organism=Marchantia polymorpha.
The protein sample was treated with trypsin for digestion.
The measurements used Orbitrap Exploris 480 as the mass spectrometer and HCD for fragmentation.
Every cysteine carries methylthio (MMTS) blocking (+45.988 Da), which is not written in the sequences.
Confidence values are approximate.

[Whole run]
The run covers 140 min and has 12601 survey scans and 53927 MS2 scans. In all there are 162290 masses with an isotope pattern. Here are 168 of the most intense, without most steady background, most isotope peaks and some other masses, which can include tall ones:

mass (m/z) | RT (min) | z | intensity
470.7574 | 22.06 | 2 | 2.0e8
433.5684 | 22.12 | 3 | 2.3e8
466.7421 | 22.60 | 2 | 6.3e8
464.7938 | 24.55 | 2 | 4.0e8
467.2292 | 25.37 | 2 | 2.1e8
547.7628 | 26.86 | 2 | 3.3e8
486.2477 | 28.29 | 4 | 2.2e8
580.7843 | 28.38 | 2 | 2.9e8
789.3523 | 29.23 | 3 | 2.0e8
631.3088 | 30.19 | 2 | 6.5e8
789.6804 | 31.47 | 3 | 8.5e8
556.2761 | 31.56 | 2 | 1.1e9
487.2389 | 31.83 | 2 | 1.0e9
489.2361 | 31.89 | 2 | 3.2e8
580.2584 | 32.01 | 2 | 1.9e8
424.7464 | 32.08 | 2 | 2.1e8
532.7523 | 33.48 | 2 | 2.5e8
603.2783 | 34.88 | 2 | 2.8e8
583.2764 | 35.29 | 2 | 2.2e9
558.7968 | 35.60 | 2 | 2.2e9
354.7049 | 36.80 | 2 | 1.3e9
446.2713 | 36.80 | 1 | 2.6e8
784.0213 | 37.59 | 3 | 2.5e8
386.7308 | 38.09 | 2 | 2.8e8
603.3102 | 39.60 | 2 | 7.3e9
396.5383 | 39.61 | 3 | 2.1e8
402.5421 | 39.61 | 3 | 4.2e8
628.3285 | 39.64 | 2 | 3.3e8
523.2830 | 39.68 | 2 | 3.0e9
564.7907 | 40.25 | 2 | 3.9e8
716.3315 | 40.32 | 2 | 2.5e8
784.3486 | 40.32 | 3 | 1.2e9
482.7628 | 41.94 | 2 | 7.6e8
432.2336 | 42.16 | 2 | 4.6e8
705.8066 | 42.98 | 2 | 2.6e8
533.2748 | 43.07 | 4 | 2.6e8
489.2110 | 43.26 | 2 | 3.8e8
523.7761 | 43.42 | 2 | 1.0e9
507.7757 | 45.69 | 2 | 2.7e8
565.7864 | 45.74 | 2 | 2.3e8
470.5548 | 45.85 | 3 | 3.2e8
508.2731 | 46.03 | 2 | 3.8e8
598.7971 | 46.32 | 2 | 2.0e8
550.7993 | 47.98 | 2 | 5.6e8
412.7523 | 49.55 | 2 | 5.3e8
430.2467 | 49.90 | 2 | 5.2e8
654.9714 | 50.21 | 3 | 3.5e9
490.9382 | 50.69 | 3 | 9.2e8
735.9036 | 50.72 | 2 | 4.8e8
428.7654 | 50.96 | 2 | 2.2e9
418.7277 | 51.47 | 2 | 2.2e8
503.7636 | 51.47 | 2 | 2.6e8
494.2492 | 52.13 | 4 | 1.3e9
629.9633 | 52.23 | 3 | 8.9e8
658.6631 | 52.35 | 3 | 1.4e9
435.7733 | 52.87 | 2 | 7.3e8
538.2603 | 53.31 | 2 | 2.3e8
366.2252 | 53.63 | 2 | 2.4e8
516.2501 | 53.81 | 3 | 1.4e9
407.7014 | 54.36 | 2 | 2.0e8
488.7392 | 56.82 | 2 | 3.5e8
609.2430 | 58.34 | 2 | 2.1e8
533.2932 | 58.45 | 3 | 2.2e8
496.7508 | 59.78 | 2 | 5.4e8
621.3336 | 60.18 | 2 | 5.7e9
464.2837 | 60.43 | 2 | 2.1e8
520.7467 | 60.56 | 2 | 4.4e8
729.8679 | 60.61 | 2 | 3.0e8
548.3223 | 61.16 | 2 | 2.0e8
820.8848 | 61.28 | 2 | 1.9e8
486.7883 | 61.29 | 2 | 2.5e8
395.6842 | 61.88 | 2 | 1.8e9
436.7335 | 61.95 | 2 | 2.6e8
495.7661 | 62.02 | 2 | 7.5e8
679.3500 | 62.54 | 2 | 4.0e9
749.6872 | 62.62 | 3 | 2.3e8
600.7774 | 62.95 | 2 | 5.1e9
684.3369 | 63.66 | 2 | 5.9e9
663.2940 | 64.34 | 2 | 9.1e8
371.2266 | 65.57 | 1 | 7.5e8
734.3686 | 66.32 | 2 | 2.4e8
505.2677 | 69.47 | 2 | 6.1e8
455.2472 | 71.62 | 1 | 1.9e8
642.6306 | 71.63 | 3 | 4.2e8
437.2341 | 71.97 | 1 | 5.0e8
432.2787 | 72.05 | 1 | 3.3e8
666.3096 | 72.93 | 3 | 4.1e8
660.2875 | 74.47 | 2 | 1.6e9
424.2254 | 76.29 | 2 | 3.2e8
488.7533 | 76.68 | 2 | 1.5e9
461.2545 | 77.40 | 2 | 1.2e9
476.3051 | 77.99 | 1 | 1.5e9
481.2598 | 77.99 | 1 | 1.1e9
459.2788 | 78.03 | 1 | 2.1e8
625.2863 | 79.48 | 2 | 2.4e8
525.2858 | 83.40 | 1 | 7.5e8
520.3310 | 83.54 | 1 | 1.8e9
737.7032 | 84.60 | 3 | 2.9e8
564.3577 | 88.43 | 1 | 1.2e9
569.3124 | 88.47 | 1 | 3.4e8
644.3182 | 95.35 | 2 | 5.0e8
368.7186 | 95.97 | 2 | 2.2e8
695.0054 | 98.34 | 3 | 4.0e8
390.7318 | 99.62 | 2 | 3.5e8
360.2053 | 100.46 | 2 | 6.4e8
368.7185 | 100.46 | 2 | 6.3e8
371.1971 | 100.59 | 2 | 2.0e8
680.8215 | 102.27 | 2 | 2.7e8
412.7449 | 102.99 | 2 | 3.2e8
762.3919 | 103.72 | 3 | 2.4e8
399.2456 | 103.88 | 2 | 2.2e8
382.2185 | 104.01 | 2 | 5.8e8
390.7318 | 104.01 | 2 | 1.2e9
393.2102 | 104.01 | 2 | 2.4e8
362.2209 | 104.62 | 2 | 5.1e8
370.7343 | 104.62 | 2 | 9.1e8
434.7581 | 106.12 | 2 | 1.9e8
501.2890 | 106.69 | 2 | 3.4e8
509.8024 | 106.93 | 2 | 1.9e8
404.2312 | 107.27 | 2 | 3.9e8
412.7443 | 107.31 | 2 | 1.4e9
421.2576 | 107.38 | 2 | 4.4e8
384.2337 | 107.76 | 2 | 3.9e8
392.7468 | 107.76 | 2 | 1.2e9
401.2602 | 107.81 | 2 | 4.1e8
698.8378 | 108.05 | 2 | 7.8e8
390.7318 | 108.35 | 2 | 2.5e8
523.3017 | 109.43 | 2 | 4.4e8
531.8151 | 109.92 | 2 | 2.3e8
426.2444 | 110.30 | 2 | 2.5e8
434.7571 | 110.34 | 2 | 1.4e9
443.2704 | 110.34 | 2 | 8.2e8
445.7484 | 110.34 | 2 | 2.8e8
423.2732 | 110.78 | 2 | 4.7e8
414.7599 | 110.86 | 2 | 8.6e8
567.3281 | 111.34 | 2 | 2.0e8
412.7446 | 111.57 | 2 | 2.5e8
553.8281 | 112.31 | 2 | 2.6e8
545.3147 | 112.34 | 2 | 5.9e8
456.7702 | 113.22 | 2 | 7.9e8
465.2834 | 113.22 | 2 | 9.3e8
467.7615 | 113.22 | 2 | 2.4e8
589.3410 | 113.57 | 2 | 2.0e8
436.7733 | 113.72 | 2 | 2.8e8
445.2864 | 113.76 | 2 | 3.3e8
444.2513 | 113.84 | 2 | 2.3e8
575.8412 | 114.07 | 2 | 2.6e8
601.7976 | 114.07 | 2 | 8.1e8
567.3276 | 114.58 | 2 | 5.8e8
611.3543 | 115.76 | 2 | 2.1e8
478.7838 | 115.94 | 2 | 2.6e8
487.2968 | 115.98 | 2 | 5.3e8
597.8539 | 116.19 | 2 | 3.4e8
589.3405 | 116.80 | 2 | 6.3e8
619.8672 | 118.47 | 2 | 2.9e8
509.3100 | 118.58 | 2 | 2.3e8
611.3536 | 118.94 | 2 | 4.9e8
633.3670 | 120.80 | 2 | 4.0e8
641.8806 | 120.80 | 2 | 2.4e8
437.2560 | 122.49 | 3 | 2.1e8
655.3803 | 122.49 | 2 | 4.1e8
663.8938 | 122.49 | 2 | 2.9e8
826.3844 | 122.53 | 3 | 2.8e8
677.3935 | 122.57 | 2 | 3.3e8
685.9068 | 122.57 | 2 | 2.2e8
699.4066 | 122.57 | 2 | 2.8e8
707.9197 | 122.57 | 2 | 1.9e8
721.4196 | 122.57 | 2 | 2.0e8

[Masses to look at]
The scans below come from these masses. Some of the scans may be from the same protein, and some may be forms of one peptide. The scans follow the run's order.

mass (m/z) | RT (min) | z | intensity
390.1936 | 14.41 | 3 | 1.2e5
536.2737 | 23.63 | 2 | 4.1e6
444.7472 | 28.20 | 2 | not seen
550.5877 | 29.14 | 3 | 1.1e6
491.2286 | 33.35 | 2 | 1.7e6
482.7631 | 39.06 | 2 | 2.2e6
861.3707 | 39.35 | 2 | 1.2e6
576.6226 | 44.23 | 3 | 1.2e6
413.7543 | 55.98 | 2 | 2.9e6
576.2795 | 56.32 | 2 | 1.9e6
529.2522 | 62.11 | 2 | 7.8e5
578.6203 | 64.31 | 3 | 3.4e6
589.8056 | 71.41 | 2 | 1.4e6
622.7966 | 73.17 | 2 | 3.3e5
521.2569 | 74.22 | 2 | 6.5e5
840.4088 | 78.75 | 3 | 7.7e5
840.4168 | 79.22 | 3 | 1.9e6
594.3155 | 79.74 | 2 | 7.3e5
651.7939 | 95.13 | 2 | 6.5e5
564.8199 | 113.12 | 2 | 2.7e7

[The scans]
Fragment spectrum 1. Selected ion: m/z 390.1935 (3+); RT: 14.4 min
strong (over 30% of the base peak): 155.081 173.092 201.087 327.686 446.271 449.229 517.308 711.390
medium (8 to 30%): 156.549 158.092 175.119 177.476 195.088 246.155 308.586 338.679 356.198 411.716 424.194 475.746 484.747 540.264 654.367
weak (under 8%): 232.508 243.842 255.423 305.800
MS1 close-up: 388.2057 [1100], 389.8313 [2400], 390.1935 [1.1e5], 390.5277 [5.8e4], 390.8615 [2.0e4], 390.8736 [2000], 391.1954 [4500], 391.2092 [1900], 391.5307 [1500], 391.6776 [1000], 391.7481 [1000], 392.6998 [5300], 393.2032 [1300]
What each peak is:
158.092,y1-NH3
173.092,a2
175.119,y1
195.088,int(GH)
201.087,b2
246.155,y2
327.686,y6^2
356.198,y7^2
411.716,y8-H2O^2
446.271,y4
449.229,y9^2
475.746,y10-H2O^2
484.747,y10^2
517.308,y5
540.264,y11-H2O^2
654.367,y6
711.390,y7
Ranked matches:
1) AEAGEGHATVAR [0.99]
Source protein: Uncharacterized protein (AXG93_4278s1050, A0A176W4H5)

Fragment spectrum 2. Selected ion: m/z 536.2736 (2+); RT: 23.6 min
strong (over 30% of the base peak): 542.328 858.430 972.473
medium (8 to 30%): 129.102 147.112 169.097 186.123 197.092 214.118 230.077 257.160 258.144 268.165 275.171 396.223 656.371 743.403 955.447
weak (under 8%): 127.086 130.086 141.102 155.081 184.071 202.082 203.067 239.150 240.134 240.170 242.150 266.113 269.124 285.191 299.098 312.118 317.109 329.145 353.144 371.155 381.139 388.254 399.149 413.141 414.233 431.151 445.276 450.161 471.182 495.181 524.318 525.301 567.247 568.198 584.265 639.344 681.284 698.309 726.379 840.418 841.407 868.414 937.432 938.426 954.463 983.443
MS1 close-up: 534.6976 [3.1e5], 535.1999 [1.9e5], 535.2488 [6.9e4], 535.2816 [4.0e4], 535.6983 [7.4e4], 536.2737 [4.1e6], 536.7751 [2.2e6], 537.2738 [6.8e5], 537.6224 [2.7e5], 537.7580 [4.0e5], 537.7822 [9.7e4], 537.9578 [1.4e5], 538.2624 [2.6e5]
What each peak is:
127.086,int(PG-CO)
129.102,y1-H2O
130.086,y1-NH3
147.112,y1
155.081,int(PG)
184.071,int(SN-H2O)
186.123,a2
197.092,b2-NH3
202.082,int(SN)
203.067,int(DS)
214.118,b2
230.077,int(ND)
242.150,int(IQ)
257.160,y2-H2O
258.144,y2-NH3
268.165,int(PGI)
269.124,int(NPG)
275.171,y2
299.098,int(NDS-H2O)
312.118,b3-NH3
317.109,int(NDS)
329.145,b3
388.254,y3
396.223,int(PGIQ)
399.149,b4-NH3
431.151,int(NDSN)
445.276,y4
525.301,y5-NH3
542.328,y5
639.344,y6-NH3
656.371,y6
726.379,y7-NH3
743.403,y7
840.418,y8-H2O
841.407,y8-NH3
858.430,y8
954.463,y9-H2O
955.447,y9-NH3
972.473,y9
Ranked matches:
1) VNDSNPGIQK [0.99]
Source protein: 26S proteasome non-ATPase regulatory subunit 2 homolog (AXG93_1513s1070, A0A176WAY2)

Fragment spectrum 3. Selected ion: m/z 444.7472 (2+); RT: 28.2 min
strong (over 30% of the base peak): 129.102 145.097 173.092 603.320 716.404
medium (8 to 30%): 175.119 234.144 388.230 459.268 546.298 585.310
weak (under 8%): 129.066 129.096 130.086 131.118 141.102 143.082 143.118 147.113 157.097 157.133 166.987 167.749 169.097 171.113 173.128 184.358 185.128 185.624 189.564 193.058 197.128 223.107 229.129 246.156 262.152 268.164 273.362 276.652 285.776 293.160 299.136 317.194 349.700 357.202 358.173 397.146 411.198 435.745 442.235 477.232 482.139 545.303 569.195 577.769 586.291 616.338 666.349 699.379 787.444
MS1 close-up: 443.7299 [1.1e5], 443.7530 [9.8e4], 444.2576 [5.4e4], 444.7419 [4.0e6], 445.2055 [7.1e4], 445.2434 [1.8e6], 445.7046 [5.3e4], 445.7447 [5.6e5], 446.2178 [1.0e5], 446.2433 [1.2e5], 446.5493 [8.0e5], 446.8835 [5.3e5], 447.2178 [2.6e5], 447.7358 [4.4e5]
What each peak is:
143.082,int(AA)
143.118,int(LG-CO)
145.097,a2
157.133,int(AL-CO)
171.113,int(LG)
173.092,b2
175.119,y1
185.128,int(AL)
229.129,y2-NH3
246.156,y2
268.164,b3-H2O
293.160,y7-H2O^2
317.194,y3
349.700,y8-H2O^2
388.230,y4
435.745,precursor-H2O^2
459.268,y5
546.298,y6
585.310,y7-H2O
586.291,y7-NH3
603.320,y7
699.379,y8-NH3
716.404,y8
787.444,y9
Ranked matches:
1) TALGSAAAAR [0.99]
Source protein: Uncharacterized protein (AXG93_496s1060, A0A176VR67)

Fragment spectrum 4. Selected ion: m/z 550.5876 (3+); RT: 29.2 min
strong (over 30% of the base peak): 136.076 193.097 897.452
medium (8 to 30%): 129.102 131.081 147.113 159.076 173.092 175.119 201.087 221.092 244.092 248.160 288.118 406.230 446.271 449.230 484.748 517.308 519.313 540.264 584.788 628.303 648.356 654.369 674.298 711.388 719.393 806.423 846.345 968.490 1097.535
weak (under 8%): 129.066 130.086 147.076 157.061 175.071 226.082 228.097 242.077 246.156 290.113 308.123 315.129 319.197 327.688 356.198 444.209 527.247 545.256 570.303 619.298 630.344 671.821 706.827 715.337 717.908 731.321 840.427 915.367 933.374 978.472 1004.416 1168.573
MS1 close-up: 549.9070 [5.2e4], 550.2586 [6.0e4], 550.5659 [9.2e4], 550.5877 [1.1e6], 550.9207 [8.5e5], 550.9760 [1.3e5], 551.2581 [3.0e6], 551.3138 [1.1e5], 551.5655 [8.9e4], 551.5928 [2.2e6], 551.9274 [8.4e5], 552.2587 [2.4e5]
Against scan 1, the neutral mass is about 481.18 Da heavier. The peaks in common include scan 1's y4, y5, y6, y6^2, y7, y7^2, y9^2 and y10^2.
What each peak is:
129.066,int(AG)
131.081,int(SA-CO)
136.076,immonium Y
147.076,int(SS-CO)
157.061,int(SS-H2O)
159.076,int(SA)
173.092,int(AT)
175.071,int(SS)
175.119,y1
193.097,a2
201.087,int(AE)
221.092,b2
226.082,int(GEG-H2O)
244.092,int(GEG)
246.156,y2
288.118,int(SAE)
290.113,b3-H2O
308.123,b3
315.129,int(AGEG)
327.688,y6^2
356.198,y7^2
446.271,y4
449.230,y9^2
484.748,y10^2
517.308,y5
540.264,y11-H2O^2
584.788,y12^2
619.298,y13-H2O^2
628.303,y13^2
654.369,y6
671.821,y14^2
706.827,y15-NH3^2
711.388,y7
715.337,y15^2
840.427,y8
897.452,y9
968.490,y10
1097.535,y11
1168.573,y12
Ranked matches:
1) GYSSSAEAGEGHATVAR [0.99]
Source protein: Uncharacterized protein (AXG93_4278s1050, A0A176W4H5)
Another precursor seems to contribute: KAEDTEGDSAELSATK (3+), giving y1 147.113, y2 248.160, y3 319.197, y4 406.230, b4 444.209, y5 519.313, b5 545.256, y6 648.356, b6 674.298, y7 719.393, b7 731.321, y8 806.423, b8 846.345, b9 933.374, y10 978.472, b10 1004.416

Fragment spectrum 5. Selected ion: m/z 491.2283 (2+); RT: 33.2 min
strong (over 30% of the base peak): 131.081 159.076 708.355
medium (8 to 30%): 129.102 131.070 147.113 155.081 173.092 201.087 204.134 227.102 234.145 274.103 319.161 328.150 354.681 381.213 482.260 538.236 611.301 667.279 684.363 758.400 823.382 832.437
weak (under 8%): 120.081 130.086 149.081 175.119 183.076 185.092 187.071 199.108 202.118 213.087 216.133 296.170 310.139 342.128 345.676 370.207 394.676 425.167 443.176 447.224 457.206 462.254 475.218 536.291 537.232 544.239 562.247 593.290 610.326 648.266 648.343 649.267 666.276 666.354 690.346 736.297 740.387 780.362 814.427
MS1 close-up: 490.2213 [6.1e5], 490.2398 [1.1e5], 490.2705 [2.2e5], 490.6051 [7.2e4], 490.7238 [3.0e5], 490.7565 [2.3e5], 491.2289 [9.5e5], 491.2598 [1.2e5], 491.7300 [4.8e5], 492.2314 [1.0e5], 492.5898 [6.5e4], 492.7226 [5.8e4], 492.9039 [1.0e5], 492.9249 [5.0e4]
What each peak is:
120.081,immonium F
129.102,y1-H2O
130.086,y1-NH3
131.081,a2
147.113,y1
159.076,b2
185.092,int(DP-CO)
187.071,int(AD)
199.108,int(PE-CO)
213.087,int(DP)
216.133,y2-H2O
227.102,int(PE)
234.145,y2
274.103,b3
310.139,int(PET-H2O)
328.150,int(PET)
342.128,int(DPE)
345.676,y6-H2O^2
354.681,y6^2
381.213,y3
443.176,int(DPET)
475.218,int(PETF)
482.260,y4
562.247,int(PETFS)
593.290,y5-H2O
611.301,y5
690.346,y6-H2O
708.355,y6
823.382,y7
Ranked matches:
1) SADPETFSK [0.99]
Source protein: Chlorophyll a-b binding protein, chloroplastic (AXG93_2886s1110, A0A176WMR9)

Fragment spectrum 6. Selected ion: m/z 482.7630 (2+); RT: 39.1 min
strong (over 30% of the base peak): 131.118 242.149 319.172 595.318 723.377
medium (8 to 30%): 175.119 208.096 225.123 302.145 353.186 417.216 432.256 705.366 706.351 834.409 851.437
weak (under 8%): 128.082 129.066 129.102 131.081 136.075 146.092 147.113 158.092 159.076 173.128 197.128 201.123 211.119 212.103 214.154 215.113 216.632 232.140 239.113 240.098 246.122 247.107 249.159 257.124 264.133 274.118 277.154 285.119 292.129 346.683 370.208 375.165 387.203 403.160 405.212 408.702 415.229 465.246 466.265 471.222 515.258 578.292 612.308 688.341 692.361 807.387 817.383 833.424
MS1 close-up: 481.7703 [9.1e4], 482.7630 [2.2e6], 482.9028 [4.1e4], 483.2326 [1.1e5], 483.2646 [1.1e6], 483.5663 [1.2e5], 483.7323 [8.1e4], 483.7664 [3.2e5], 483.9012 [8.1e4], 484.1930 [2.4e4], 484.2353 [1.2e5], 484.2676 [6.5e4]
What each peak is:
136.075,immonium Y
158.092,y1-NH3
173.128,int(IS-CO)
175.119,y1
201.123,int(IS)
214.154,a2
215.113,y2-NH3
216.632,y4^2
225.123,b2-NH3
232.140,y2
242.149,b2
249.159,int(YI-CO)
257.124,int(QQ)
264.133,int(QY-CO)
277.154,int(YI)
292.129,int(QY)
302.145,y3-NH3
319.172,y3
370.208,b3
405.212,int(QYI)
415.229,y4-NH3
417.216,y7-H2O^2
432.256,y4
515.258,b4-H2O
578.292,y5-NH3
595.318,y5
705.366,y6-H2O
706.351,y6-NH3
723.377,y6
833.424,y7-H2O
834.409,y7-NH3
851.437,y7
Ranked matches:
1) LQQYISGR [0.99]
Source protein: Enoyl-CoA hydratase (AXG93_3545s1120, A0A176VW16)

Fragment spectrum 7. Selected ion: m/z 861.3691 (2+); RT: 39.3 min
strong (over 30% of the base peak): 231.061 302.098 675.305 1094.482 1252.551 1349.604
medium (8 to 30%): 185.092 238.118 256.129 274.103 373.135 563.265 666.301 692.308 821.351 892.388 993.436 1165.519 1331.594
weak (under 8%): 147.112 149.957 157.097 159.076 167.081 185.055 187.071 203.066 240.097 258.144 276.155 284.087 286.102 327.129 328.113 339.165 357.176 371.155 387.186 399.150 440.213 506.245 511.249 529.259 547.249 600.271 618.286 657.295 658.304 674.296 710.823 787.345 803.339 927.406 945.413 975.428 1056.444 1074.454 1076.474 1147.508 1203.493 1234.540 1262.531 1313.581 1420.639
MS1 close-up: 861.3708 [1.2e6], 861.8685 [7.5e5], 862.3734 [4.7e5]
What each peak is:
147.112,y1
157.097,int(PS-CO)
159.076,int(SA)
167.081,int(PS-H2O)
185.092,int(PS)
187.071,int(DA)
203.066,a2
231.061,b2
238.118,int(APS-H2O)
256.129,int(APS)
258.144,y2-H2O
274.103,a3
276.155,y2
284.087,b3-H2O
302.098,b3
357.176,int(PSAT)
373.135,b4
387.186,y3-H2O
506.245,y4
529.259,int(PSATTA)
563.265,y5
666.301,y13-H2O^2
674.296,y6-H2O
675.305,y13^2
692.308,y6
710.823,y14^2
803.339,y7-H2O
821.351,y7
892.388,y8
975.428,y9-H2O
993.436,y9
1076.474,y10-H2O
1094.482,y10
1147.508,y11-H2O
1165.519,y11
1234.540,y12-H2O
1252.551,y12
1331.594,y13-H2O
1349.604,y13
1420.639,y14
Ranked matches:
1) DDAAPSATTAEEGTEEK [0.99]
Source protein: RanBD1 domain-containing protein (AXG93_3105s1000, A0A176WK04)

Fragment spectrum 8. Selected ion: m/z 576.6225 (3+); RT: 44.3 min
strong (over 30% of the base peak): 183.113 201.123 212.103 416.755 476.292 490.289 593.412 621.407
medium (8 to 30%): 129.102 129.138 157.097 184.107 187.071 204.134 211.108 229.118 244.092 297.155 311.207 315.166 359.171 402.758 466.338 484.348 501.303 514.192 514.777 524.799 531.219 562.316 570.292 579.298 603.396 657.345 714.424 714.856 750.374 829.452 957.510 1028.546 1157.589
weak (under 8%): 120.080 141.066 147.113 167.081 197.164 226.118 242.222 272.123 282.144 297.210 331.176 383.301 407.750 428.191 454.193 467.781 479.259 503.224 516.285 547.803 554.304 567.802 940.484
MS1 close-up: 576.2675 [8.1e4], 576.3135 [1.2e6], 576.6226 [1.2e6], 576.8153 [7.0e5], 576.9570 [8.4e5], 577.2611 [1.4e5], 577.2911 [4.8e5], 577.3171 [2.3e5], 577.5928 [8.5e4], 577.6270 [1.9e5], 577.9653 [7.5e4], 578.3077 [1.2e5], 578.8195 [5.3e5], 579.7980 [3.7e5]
What each peak is:
129.102,y1-H2O
147.113,y1
201.123,a2
204.134,y2
211.108,b2-H2O
229.118,b2
244.092,int(ADG)
272.123,int(DGV)
282.144,b3-H2O
454.193,b5-H2O
479.259,y9^2
501.303,y5
514.777,y10^2
570.292,y11-H2O^2
579.298,y11^2
657.345,y13^2
714.424,y7
714.856,y14^2
750.374,y15^2
829.452,y8
940.484,y9-NH3
957.510,y9
1028.546,y10
1157.589,y11
Ranked matches:
1) EVADGVEAQDGRPSIGK [0.99]
Source protein: Long-chain-fatty-acid--CoA ligase (Mp_7g01380, A0AAF6BV11)

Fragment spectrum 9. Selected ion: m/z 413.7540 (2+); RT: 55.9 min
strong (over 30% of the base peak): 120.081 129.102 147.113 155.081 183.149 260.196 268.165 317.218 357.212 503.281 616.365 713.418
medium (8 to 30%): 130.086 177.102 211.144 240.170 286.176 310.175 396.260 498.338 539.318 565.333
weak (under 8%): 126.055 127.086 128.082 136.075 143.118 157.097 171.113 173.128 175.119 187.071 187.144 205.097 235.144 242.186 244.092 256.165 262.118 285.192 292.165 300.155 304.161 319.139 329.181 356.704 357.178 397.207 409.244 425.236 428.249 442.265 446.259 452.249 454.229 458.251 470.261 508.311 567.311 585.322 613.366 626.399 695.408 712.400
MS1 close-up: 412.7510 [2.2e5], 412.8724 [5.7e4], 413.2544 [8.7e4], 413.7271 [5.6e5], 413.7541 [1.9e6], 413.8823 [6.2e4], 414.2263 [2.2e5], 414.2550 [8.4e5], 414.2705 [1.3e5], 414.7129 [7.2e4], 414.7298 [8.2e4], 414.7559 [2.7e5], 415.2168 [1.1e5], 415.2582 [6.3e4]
What each peak is:
129.102,y1-H2O
130.086,y1-NH3
143.118,int(LG-CO)
147.113,y1
171.113,int(LG)
183.149,a2
187.071,int(GE)
211.144,b2
242.186,y2-H2O
244.092,int(GEG)
260.196,y2
268.165,int(PLG)
300.155,int(LGE)
317.218,y3
357.178,int(LGEG)
357.212,y7^2
397.207,int(PLGE)
428.249,y4-H2O
446.259,y4
454.229,int(PLGEG)
503.281,y5
539.318,a6
567.311,b6
616.365,y6
695.408,y7-H2O
713.418,y7
Ranked matches:
1) LPLGEGLK [0.99]
Source protein: Enoyl-CoA hydratase (AXG93_3545s1120, A0A176VW16)
Another precursor seems to contribute: GGFGVVYK (2+), giving b3 262.118, y2 310.175, b4 319.139, y3 409.244, y4 508.311, y5 565.333, y6 712.400

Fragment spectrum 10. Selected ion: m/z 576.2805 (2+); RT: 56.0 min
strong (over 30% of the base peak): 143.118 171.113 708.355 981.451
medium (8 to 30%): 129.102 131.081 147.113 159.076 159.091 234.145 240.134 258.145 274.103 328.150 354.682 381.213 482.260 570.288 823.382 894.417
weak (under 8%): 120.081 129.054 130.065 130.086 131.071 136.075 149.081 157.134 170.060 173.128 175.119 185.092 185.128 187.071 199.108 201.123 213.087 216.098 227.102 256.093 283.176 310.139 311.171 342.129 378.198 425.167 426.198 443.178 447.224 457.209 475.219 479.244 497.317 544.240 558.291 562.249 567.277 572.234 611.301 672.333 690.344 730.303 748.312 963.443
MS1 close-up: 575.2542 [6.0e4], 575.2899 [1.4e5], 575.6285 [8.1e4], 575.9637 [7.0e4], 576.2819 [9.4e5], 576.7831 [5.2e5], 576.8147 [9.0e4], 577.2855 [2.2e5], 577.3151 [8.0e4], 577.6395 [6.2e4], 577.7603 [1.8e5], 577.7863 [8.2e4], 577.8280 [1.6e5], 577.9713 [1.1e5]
Against scan 5, this peptide measures about 170.10 Da heavier. The peaks in common include that scan's y1, y2, y3, y4, y5, y6, y6^2 and y7.
What each peak is:
120.081,immonium F
129.102,y1-H2O
130.086,y1-NH3
131.081,int(SA-CO)
143.118,a2
147.113,y1
159.076,int(SA)
171.113,b2
173.128,int(LS-CO)
185.092,int(DP-CO)
187.071,int(AD)
199.108,int(PE-CO)
201.123,int(LS)
213.087,int(DP)
227.102,int(PE)
234.145,y2
240.134,b3-H2O
256.093,int(SAD-H2O)
258.145,b3
274.103,int(SAD)
310.139,int(PET-H2O)
311.171,b4-H2O
328.150,int(PET)
342.129,int(DPE)
354.682,y6^2
381.213,y3
426.198,b5-H2O
443.178,int(DPET)
475.219,int(PETF)
482.260,y4
562.249,int(PETFS)
567.277,precursor-H2O^2
611.301,y5
690.344,y6-H2O
708.355,y6
823.382,y7
894.417,y8
963.443,y9-H2O
981.451,y9
Ranked matches:
1) GLSADPETFSK [0.99]
Source protein: Chlorophyll a-b binding protein, chloroplastic (AXG93_2886s1110, A0A176WMR9)

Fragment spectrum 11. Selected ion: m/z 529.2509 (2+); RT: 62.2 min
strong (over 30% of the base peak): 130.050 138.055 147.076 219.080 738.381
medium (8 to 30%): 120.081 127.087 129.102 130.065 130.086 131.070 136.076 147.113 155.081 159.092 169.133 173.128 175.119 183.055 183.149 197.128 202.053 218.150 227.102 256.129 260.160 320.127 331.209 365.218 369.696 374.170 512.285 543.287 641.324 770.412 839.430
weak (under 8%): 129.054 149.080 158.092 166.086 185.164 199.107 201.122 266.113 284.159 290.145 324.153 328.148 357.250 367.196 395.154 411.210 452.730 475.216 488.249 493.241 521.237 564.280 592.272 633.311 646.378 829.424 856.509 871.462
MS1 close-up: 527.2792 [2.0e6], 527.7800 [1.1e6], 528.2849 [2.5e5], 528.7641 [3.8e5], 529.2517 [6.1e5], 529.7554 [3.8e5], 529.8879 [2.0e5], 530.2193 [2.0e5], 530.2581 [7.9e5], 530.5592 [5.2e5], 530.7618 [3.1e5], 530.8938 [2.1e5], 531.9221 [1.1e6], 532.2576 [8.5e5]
What each peak is:
120.081,immonium F
129.102,y1-H2O
130.086,y1-NH3
147.113,y1
155.081,b2-CH4SO
201.122,y2-NH3
218.150,y2
219.080,b2
256.129,b3-CH4SO
320.127,b3
328.148,int(TPE)
365.218,y3
369.696,y6^2
374.170,int(PEF)
411.210,y7-H2O^2
475.216,int(TPEF)
512.285,y4
521.237,int(PEFF)
592.272,int(PEFFA)
641.324,y5
738.381,y6
839.430,y7
Ranked matches:
1) AM(+15.99)TPEFFAK [0.90]
Source protein: Enoyl-CoA hydratase (AXG93_3545s1120, A0A176VW16)
Another precursor seems to contribute: WTNLPDGVR (2+), giving y1 175.119, y3 331.209, y5 543.287, y7 770.412, y8 871.462

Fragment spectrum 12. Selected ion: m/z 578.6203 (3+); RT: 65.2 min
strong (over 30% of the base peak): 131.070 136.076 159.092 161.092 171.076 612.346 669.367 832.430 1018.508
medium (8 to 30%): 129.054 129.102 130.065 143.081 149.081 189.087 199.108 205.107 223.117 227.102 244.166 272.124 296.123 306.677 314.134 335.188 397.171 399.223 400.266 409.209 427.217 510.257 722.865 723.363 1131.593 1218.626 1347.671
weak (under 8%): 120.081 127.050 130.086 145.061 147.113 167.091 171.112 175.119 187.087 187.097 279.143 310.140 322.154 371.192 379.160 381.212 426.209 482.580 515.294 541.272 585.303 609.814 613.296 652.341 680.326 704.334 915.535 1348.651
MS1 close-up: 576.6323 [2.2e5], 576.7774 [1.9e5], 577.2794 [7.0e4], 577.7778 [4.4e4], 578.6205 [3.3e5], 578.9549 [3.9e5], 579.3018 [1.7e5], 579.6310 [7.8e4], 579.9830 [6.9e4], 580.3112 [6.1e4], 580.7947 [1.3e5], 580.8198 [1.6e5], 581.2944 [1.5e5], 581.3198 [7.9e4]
What each peak is:
129.102,y1-H2O
130.086,y1-NH3
136.076,immonium Y
147.113,y1
159.092,immonium W
161.092,a2
171.076,b2-H2O
171.112,int(TP-CO)
189.087,b2
199.108,int(TP)
227.102,int(PE)
244.166,y2
272.124,b3-H2O
296.123,int(PES-H2O)
306.677,y5^2
314.134,int(PES)
335.188,y6^2
400.266,y3
426.209,int(GPDR)
427.217,int(PESI)
515.294,y4
609.814,y10^2
612.346,y5
613.296,int(PESIW)
652.341,y6-NH3
669.367,y6
722.865,y12^2
723.363,y12^2+i
832.430,y7
1018.508,y8
1131.593,y9
1218.626,y10
1347.671,y11
Ranked matches:
1) TSTPESIWYGPDRPK [0.99]
Source protein: Chlorophyll a-b binding protein, chloroplastic (AXG93_2886s1110, A0A176WMR9)

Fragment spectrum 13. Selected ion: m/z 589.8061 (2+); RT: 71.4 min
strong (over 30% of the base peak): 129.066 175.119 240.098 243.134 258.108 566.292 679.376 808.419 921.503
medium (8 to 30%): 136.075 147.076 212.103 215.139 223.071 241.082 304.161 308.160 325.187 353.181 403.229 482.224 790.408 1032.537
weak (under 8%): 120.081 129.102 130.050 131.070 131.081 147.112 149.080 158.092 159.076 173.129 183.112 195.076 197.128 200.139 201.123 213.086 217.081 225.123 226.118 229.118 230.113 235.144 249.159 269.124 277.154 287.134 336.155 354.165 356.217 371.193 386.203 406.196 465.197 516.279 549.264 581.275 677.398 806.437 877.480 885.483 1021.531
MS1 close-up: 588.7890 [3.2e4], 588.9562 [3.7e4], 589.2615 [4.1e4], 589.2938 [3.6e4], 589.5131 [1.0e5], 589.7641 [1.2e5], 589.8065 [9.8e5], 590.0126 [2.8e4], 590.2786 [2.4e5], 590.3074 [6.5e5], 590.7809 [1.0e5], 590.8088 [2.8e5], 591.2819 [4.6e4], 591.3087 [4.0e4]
What each peak is:
136.075,immonium Y
158.092,y1-NH3
175.119,y1
201.123,int(VE-CO)
215.139,int(LE-CO)
225.123,int(LE-H2O)
229.118,int(VE)
230.113,a2
240.098,b2-H2O
241.082,b2-NH3
243.134,int(LE)
249.159,int(LY-CO)
258.108,b2
277.154,int(LY)
287.134,y2-NH3
304.161,y2
353.181,b3-H2O
354.165,b3-NH3
356.217,int(LEL)
371.193,b3
386.203,y3-NH3
403.229,y3
406.196,int(ELY)
482.224,b4-H2O
516.279,y8-H2O^2
549.264,y4-NH3
566.292,y4
679.376,y5
790.408,y6-H2O
808.419,y6
921.503,y7
1032.537,y8-NH3
Ranked matches:
1) EQLELYVER [0.99]
Source protein: 26S proteasome non-ATPase regulatory subunit 2 homolog (AXG93_1513s1070, A0A176WAY2)

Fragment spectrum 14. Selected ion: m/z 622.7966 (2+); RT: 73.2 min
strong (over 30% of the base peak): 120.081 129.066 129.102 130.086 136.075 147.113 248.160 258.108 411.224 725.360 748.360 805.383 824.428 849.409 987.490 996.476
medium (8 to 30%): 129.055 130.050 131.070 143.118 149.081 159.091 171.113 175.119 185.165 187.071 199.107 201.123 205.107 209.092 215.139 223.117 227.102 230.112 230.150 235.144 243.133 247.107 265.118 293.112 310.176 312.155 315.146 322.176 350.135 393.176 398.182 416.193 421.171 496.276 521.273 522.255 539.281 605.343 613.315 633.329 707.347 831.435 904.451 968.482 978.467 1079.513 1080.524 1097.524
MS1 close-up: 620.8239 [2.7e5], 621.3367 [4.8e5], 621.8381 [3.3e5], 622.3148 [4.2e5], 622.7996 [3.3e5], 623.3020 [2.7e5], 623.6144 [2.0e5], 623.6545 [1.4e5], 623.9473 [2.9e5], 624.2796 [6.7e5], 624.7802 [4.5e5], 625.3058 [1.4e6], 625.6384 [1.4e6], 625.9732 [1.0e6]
What each peak is:
129.066,b2
129.102,y1-H2O
130.086,y1-NH3
136.075,immonium Y
147.113,y1
159.091,immonium W
187.071,int(GE)
230.112,a3
247.107,int(TY-H2O)
258.108,b3
265.118,int(TY)
293.112,int(EY)
310.176,y2
315.146,int(WQ)
350.135,int(GEY)
393.176,a4
398.182,int(WQT-H2O)
411.224,y3
416.193,int(WQT)
421.171,b4
521.273,y4-H2O
522.255,y4-NH3
539.281,y4
707.347,y5-H2O
725.360,y5
824.428,y6
987.490,y7
Ranked matches:
1) AGEYVWQTYK [0.99]
Source protein: Long-chain-fatty-acid--CoA ligase (Mp_7g01380, A0AAF6BV11)

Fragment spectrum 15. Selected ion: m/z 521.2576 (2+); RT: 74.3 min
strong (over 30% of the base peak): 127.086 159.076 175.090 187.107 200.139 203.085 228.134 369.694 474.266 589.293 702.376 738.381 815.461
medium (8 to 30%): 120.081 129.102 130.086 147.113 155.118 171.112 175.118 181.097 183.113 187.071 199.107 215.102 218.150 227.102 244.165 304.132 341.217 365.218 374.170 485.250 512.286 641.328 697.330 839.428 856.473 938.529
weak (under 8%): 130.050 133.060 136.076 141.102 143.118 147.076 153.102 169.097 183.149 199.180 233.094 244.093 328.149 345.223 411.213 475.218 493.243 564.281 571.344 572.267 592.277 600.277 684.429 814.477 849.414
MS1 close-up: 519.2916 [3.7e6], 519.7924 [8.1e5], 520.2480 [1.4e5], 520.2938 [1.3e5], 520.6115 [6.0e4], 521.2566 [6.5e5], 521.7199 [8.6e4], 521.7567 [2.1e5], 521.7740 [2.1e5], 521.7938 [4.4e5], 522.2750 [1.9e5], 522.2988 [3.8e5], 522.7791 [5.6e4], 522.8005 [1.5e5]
Compared with scan 11, this peptide measures about 15.99 Da lighter. Shared peaks include that scan's y1, y2, y3, y4, y5, y6, y6^2 and y7. Shifted by that mass: that scan's b3 to 304.132.
What each peak is:
120.081,immonium F
129.102,y1-H2O
130.086,y1-NH3
147.113,y1
175.090,a2
200.139,y2-H2O
203.085,b2
218.150,y2
304.132,b3
328.149,int(TPE)
365.218,y3
369.694,y6^2
374.170,int(PEF)
411.213,y7-H2O^2
475.218,int(TPEF)
512.286,y4
592.277,int(PEFFA)
641.328,y5
738.381,y6
839.428,y7
Ranked matches:
1) AMTPEFFAK [0.99]
Source protein: Enoyl-CoA hydratase (AXG93_3545s1120, A0A176VW16)
Another precursor seems to contribute: DAGDLIDVPK (2+), giving b2 187.071, b3 244.093, y2 244.165, y5 571.344, y6 684.429, y8 856.473

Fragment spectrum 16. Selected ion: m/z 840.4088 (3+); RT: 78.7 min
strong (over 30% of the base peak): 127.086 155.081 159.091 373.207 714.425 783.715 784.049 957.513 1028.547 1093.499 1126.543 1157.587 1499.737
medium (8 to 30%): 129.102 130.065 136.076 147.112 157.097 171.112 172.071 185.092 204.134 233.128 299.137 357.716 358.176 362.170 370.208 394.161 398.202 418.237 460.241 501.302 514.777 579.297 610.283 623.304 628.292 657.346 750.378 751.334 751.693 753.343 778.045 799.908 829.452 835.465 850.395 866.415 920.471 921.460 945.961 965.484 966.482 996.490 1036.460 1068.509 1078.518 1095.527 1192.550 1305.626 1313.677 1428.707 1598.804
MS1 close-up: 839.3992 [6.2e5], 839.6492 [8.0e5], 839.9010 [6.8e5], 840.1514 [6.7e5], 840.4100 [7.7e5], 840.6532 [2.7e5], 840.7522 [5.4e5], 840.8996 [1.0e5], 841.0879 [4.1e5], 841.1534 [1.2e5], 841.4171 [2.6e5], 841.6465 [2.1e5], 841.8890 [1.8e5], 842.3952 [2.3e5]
Compared with scan 8, this peptide measures about 791.36 Da heavier. The peaks in common include that scan's y8, y9, y10, y10^2, y11, y11^2, y13^2 and y15^2.
What each peak is:
127.086,int(GP-CO)
129.102,y1-H2O
136.076,immonium Y
147.112,y1
155.081,int(GP)
157.097,int(GV)
171.112,b2
185.092,int(PS)
204.134,y2
357.716,y7^2
358.176,int(PPY)
362.170,int(PYT)
394.161,int(TYE)
501.302,y5
514.777,y10^2
579.297,y11^2
657.346,y13^2
714.425,y7
750.378,y15^2
753.343,int(PYTYEV)
783.715,y22^3
784.049,y22^3+i
799.908,y16^2
829.452,y8
945.961,y18^2
957.513,y9
996.490,y19^2
1028.547,y10
1093.499,b21-NH3^2
1126.543,y21^2
1157.587,y11
1313.677,y13
1428.707,y14
1499.737,y15
1598.804,y16
Ranked matches:
1) LGPPYTYEVADGVEAQDGRPSIGK [0.90]
Source protein: Long-chain-fatty-acid--CoA ligase (Mp_7g01380, A0AAF6BV11)

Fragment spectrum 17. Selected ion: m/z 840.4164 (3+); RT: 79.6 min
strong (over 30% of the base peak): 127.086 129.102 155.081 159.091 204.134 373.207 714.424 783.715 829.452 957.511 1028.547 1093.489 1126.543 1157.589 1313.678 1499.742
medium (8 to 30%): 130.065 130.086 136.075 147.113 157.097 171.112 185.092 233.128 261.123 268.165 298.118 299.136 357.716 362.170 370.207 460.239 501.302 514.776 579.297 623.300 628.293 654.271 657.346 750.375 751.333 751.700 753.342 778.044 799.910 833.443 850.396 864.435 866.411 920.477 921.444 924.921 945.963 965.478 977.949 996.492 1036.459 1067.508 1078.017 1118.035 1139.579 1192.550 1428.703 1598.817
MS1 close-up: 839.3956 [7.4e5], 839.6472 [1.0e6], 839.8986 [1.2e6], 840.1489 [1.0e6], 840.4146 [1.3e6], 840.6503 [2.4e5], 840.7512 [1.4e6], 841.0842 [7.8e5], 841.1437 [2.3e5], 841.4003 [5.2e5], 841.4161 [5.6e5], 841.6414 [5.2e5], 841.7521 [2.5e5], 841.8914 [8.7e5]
Same precursor as scan 16. Shared peaks include that scan's y15, y15^2, y16, y16^2, y18^2, y19^2, y21^2 and y22^3.
What each peak is:
127.086,int(GP-CO)
129.102,y1-H2O
130.086,y1-NH3
136.075,immonium Y
147.113,y1
155.081,int(GP)
157.097,int(GV)
171.112,b2
185.092,int(PS)
204.134,y2
233.128,int(PY-CO)
261.123,int(PY)
268.165,b3
357.716,y7^2
362.170,int(PYT)
501.302,y5
514.776,y10^2
579.297,y11^2
654.271,int(PYTYE)
657.346,y13^2
714.424,y7
750.375,y15^2
751.333,int(PPYTYE)
753.342,int(PYTYEV)
783.715,y22^3
799.910,y16^2
829.452,y8
864.435,y17^2
945.963,y18^2
957.511,y9
996.492,y19^2
1028.547,y10
1078.017,y20^2
1118.035,y21-NH3^2
1126.543,y21^2
1139.579,y11-H2O
1157.589,y11
1313.678,y13
1428.703,y14
1499.742,y15
1598.817,y16
Ranked matches:
1) LGPPYTYEVADGVEAQDGRPSIGK [0.99]
Source protein: Long-chain-fatty-acid--CoA ligase (Mp_7g01380, A0AAF6BV11)

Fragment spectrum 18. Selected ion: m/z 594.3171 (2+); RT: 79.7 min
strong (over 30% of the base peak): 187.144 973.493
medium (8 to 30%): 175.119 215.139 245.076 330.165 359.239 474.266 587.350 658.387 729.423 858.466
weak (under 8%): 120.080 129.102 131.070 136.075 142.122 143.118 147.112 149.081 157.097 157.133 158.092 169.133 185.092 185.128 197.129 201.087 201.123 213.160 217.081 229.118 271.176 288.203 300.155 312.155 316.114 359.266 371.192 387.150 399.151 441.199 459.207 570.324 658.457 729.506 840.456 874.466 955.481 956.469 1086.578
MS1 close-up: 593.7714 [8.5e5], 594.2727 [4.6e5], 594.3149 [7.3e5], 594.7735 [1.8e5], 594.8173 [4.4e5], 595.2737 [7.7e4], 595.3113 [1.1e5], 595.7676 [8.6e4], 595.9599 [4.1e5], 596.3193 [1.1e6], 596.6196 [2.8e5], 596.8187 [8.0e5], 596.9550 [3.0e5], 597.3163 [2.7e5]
What each peak is:
157.133,int(AL-CO)
158.092,y1-NH3
175.119,y1
185.128,int(AL)
187.144,a2
197.129,b2-H2O
201.087,int(EA)
201.123,int(LD-CO)
215.139,b2
217.081,int(DE-CO)
229.118,int(LD)
245.076,int(DE)
271.176,y2-NH3
288.203,y2
300.155,int(ALD)
312.155,b3-H2O
316.114,int(DEA)
330.165,b3
359.239,y3
371.192,int(AALD)
387.150,int(DEAA)
441.199,b4-H2O
459.207,b4
474.266,y4
570.324,y5-NH3
587.350,y5
658.387,y6
729.423,y7
840.456,y8-H2O
858.466,y8
955.481,y9-H2O
956.469,y9-NH3
973.493,y9
1086.578,y10
Ranked matches:
1) TLDEAALDAIR [0.99]
Source protein: Uncharacterized protein (AXG93_4278s1050, A0A176W4H5)

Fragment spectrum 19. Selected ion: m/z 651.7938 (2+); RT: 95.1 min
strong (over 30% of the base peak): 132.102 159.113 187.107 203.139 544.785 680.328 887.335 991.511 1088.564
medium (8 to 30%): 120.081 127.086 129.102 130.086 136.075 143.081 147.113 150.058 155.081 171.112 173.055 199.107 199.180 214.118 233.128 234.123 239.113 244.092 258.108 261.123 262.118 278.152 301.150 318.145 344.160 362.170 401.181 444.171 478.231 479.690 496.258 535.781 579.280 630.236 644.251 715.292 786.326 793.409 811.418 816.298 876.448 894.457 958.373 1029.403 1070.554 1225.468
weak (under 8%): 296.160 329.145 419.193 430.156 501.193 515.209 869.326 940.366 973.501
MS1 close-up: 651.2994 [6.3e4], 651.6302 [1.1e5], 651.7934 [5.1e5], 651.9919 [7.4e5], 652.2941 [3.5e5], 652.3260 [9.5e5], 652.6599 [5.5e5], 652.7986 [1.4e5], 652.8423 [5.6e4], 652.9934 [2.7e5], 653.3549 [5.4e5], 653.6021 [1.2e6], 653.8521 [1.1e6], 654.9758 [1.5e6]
What each peak is:
132.102,y1
173.055,b2
203.139,y2
214.118,int(AAA)
244.092,b3
258.108,int(AAD)
329.145,int(AADA)
430.156,b5
501.193,b6
630.236,b7
816.298,b9
869.326,b10-H2O
887.335,b10
940.366,b11-H2O
958.373,b11
1029.403,b12
Ranked matches:
1) DGAADAEADAAAAAL [0.99]
Source protein: RanBD1 domain-containing protein (AXG93_3105s1000, A0A176WK04)

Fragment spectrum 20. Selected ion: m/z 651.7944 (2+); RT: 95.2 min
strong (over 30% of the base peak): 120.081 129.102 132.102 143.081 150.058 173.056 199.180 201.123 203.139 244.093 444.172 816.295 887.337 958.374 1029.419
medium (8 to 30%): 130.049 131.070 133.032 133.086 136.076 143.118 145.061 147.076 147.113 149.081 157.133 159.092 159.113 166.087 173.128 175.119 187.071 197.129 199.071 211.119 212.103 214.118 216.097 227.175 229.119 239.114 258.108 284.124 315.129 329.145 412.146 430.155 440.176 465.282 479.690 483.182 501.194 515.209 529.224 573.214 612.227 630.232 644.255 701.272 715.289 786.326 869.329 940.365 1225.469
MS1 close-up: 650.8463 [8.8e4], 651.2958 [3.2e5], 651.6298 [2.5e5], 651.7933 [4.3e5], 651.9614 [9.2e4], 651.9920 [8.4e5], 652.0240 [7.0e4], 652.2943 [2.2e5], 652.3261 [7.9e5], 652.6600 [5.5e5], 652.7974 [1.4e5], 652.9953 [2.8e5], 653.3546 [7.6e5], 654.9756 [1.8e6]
Same precursor as scan 19 and at about the same time. Shared peaks include that scan's b6, b7, b9, b10, b11, b12, y1 and y2.
What each peak is:
132.102,y1
143.081,int(AA)
145.061,a2
173.056,b2
187.071,int(AD)
203.139,y2
214.118,int(AAA)
216.097,a3
244.093,b3
258.108,int(AAD)
315.129,b4
329.145,int(AADA)
412.146,b5-H2O
430.155,b5
483.182,b6-H2O
501.194,b6
612.227,b7-H2O
630.232,b7
701.272,b8
816.295,b9
869.329,b10-H2O
887.337,b10
940.365,b11-H2O
958.374,b11
1029.419,b12
Ranked matches:
1) DGAADAEADAAAAAL [0.99]
Source protein: RanBD1 domain-containing protein (AXG93_3105s1000, A0A176WK04)

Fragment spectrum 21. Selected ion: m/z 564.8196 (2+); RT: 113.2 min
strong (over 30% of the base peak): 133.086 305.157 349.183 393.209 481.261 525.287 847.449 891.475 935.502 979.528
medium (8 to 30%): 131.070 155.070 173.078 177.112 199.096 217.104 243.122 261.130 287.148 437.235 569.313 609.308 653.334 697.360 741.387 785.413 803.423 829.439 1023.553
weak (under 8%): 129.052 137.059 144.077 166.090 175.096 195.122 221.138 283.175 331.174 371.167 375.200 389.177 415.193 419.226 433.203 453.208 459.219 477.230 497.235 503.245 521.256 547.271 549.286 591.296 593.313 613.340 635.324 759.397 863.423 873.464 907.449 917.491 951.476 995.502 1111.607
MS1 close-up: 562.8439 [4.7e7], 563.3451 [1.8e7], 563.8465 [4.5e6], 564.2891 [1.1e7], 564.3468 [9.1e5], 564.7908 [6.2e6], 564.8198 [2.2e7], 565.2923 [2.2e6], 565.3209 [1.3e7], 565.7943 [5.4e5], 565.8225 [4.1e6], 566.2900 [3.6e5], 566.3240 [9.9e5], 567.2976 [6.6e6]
What each peak is: nothing assigned
Ranked matches: no peptide assigned

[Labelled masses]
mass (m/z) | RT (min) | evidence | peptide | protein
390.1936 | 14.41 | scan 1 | AEAGEGHATVAR | Uncharacterized protein (A0A176W4H5)
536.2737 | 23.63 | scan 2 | VNDSNPGIQK | 26S proteasome non-ATPase regulatory subunit 2 homolog (A0A176WAY2)
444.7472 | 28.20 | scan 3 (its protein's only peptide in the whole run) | TALGSAAAAR | Uncharacterized protein (A0A176VR67) (rests on one peptide)
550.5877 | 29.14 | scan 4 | GYSSSAEAGEGHATVAR | Uncharacterized protein (A0A176W4H5)
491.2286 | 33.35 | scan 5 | SADPETFSK | Chlorophyll a-b binding protein, chloroplastic (A0A176WMR9)
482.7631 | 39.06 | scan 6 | LQQYISGR | Enoyl-CoA hydratase (A0A176VW16)
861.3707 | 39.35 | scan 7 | DDAAPSATTAEEGTEEK | RanBD1 domain-containing protein (A0A176WK04)
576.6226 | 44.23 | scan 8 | EVADGVEAQDGRPSIGK | Long-chain-fatty-acid--CoA ligase (A0AAF6BV11)
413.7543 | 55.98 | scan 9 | LPLGEGLK | Enoyl-CoA hydratase (A0A176VW16)
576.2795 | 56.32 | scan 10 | GLSADPETFSK | Chlorophyll a-b binding protein, chloroplastic (A0A176WMR9)
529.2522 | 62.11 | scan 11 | AM(+15.99)TPEFFAK | Enoyl-CoA hydratase (A0A176VW16)
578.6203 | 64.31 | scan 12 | TSTPESIWYGPDRPK | Chlorophyll a-b binding protein, chloroplastic (A0A176WMR9)
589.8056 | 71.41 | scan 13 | EQLELYVER | 26S proteasome non-ATPase regulatory subunit 2 homolog (A0A176WAY2)
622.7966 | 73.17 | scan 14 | AGEYVWQTYK | Long-chain-fatty-acid--CoA ligase (A0AAF6BV11)
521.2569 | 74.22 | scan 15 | AMTPEFFAK | Enoyl-CoA hydratase (A0A176VW16)
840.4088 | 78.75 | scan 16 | LGPPYTYEVADGVEAQDGRPSIGK | Long-chain-fatty-acid--CoA ligase (A0AAF6BV11)
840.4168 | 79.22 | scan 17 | LGPPYTYEVADGVEAQDGRPSIGK | Long-chain-fatty-acid--CoA ligase (A0AAF6BV11)
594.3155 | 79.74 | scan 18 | TLDEAALDAIR | Uncharacterized protein (A0A176W4H5)
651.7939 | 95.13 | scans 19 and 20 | DGAADAEADAAAAAL | RanBD1 domain-containing protein (A0A176WK04)
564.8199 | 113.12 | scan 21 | probably a PEG-type polymer or detergent, in a series with steps of C2H4O | -

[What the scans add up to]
- Scans 1, 4 and 18: 3 peptides of Uncharacterized protein (AXG93_4278s1050, A0A176W4H5). These scans cover residues 672-688 and 710-720 of its 837 residues.
- Scans 2 and 13: 2 peptides of 26S proteasome non-ATPase regulatory subunit 2 homolog (AXG93_1513s1070, A0A176WAY2). These scans cover residues 55-73 of its 1009 residues.
- Scans 5, 10 and 12: 3 peptides of Chlorophyll a-b binding protein, chloroplastic (AXG93_2886s1110, A0A176WMR9). These scans cover residues 44-58 and 85-95 of its 267 residues.
- Scans 6, 9, 11 and 15: 3 peptides of Enoyl-CoA hydratase (AXG93_3545s1120, A0A176VW16). These scans cover residues 225-232 and 244-260 of its 267 residues.
- Scans 7, 19 and 20: 2 peptides of RanBD1 domain-containing protein (AXG93_3105s1000, A0A176WK04). These scans cover residues 42-58 and 208-222 of its 240 residues.
- Scans 8, 14, 16 and 17: 3 peptides of Long-chain-fatty-acid--CoA ligase (Mp_7g01380, A0AAF6BV11). These scans cover residues 4-27 and 75-84 of its 666 residues.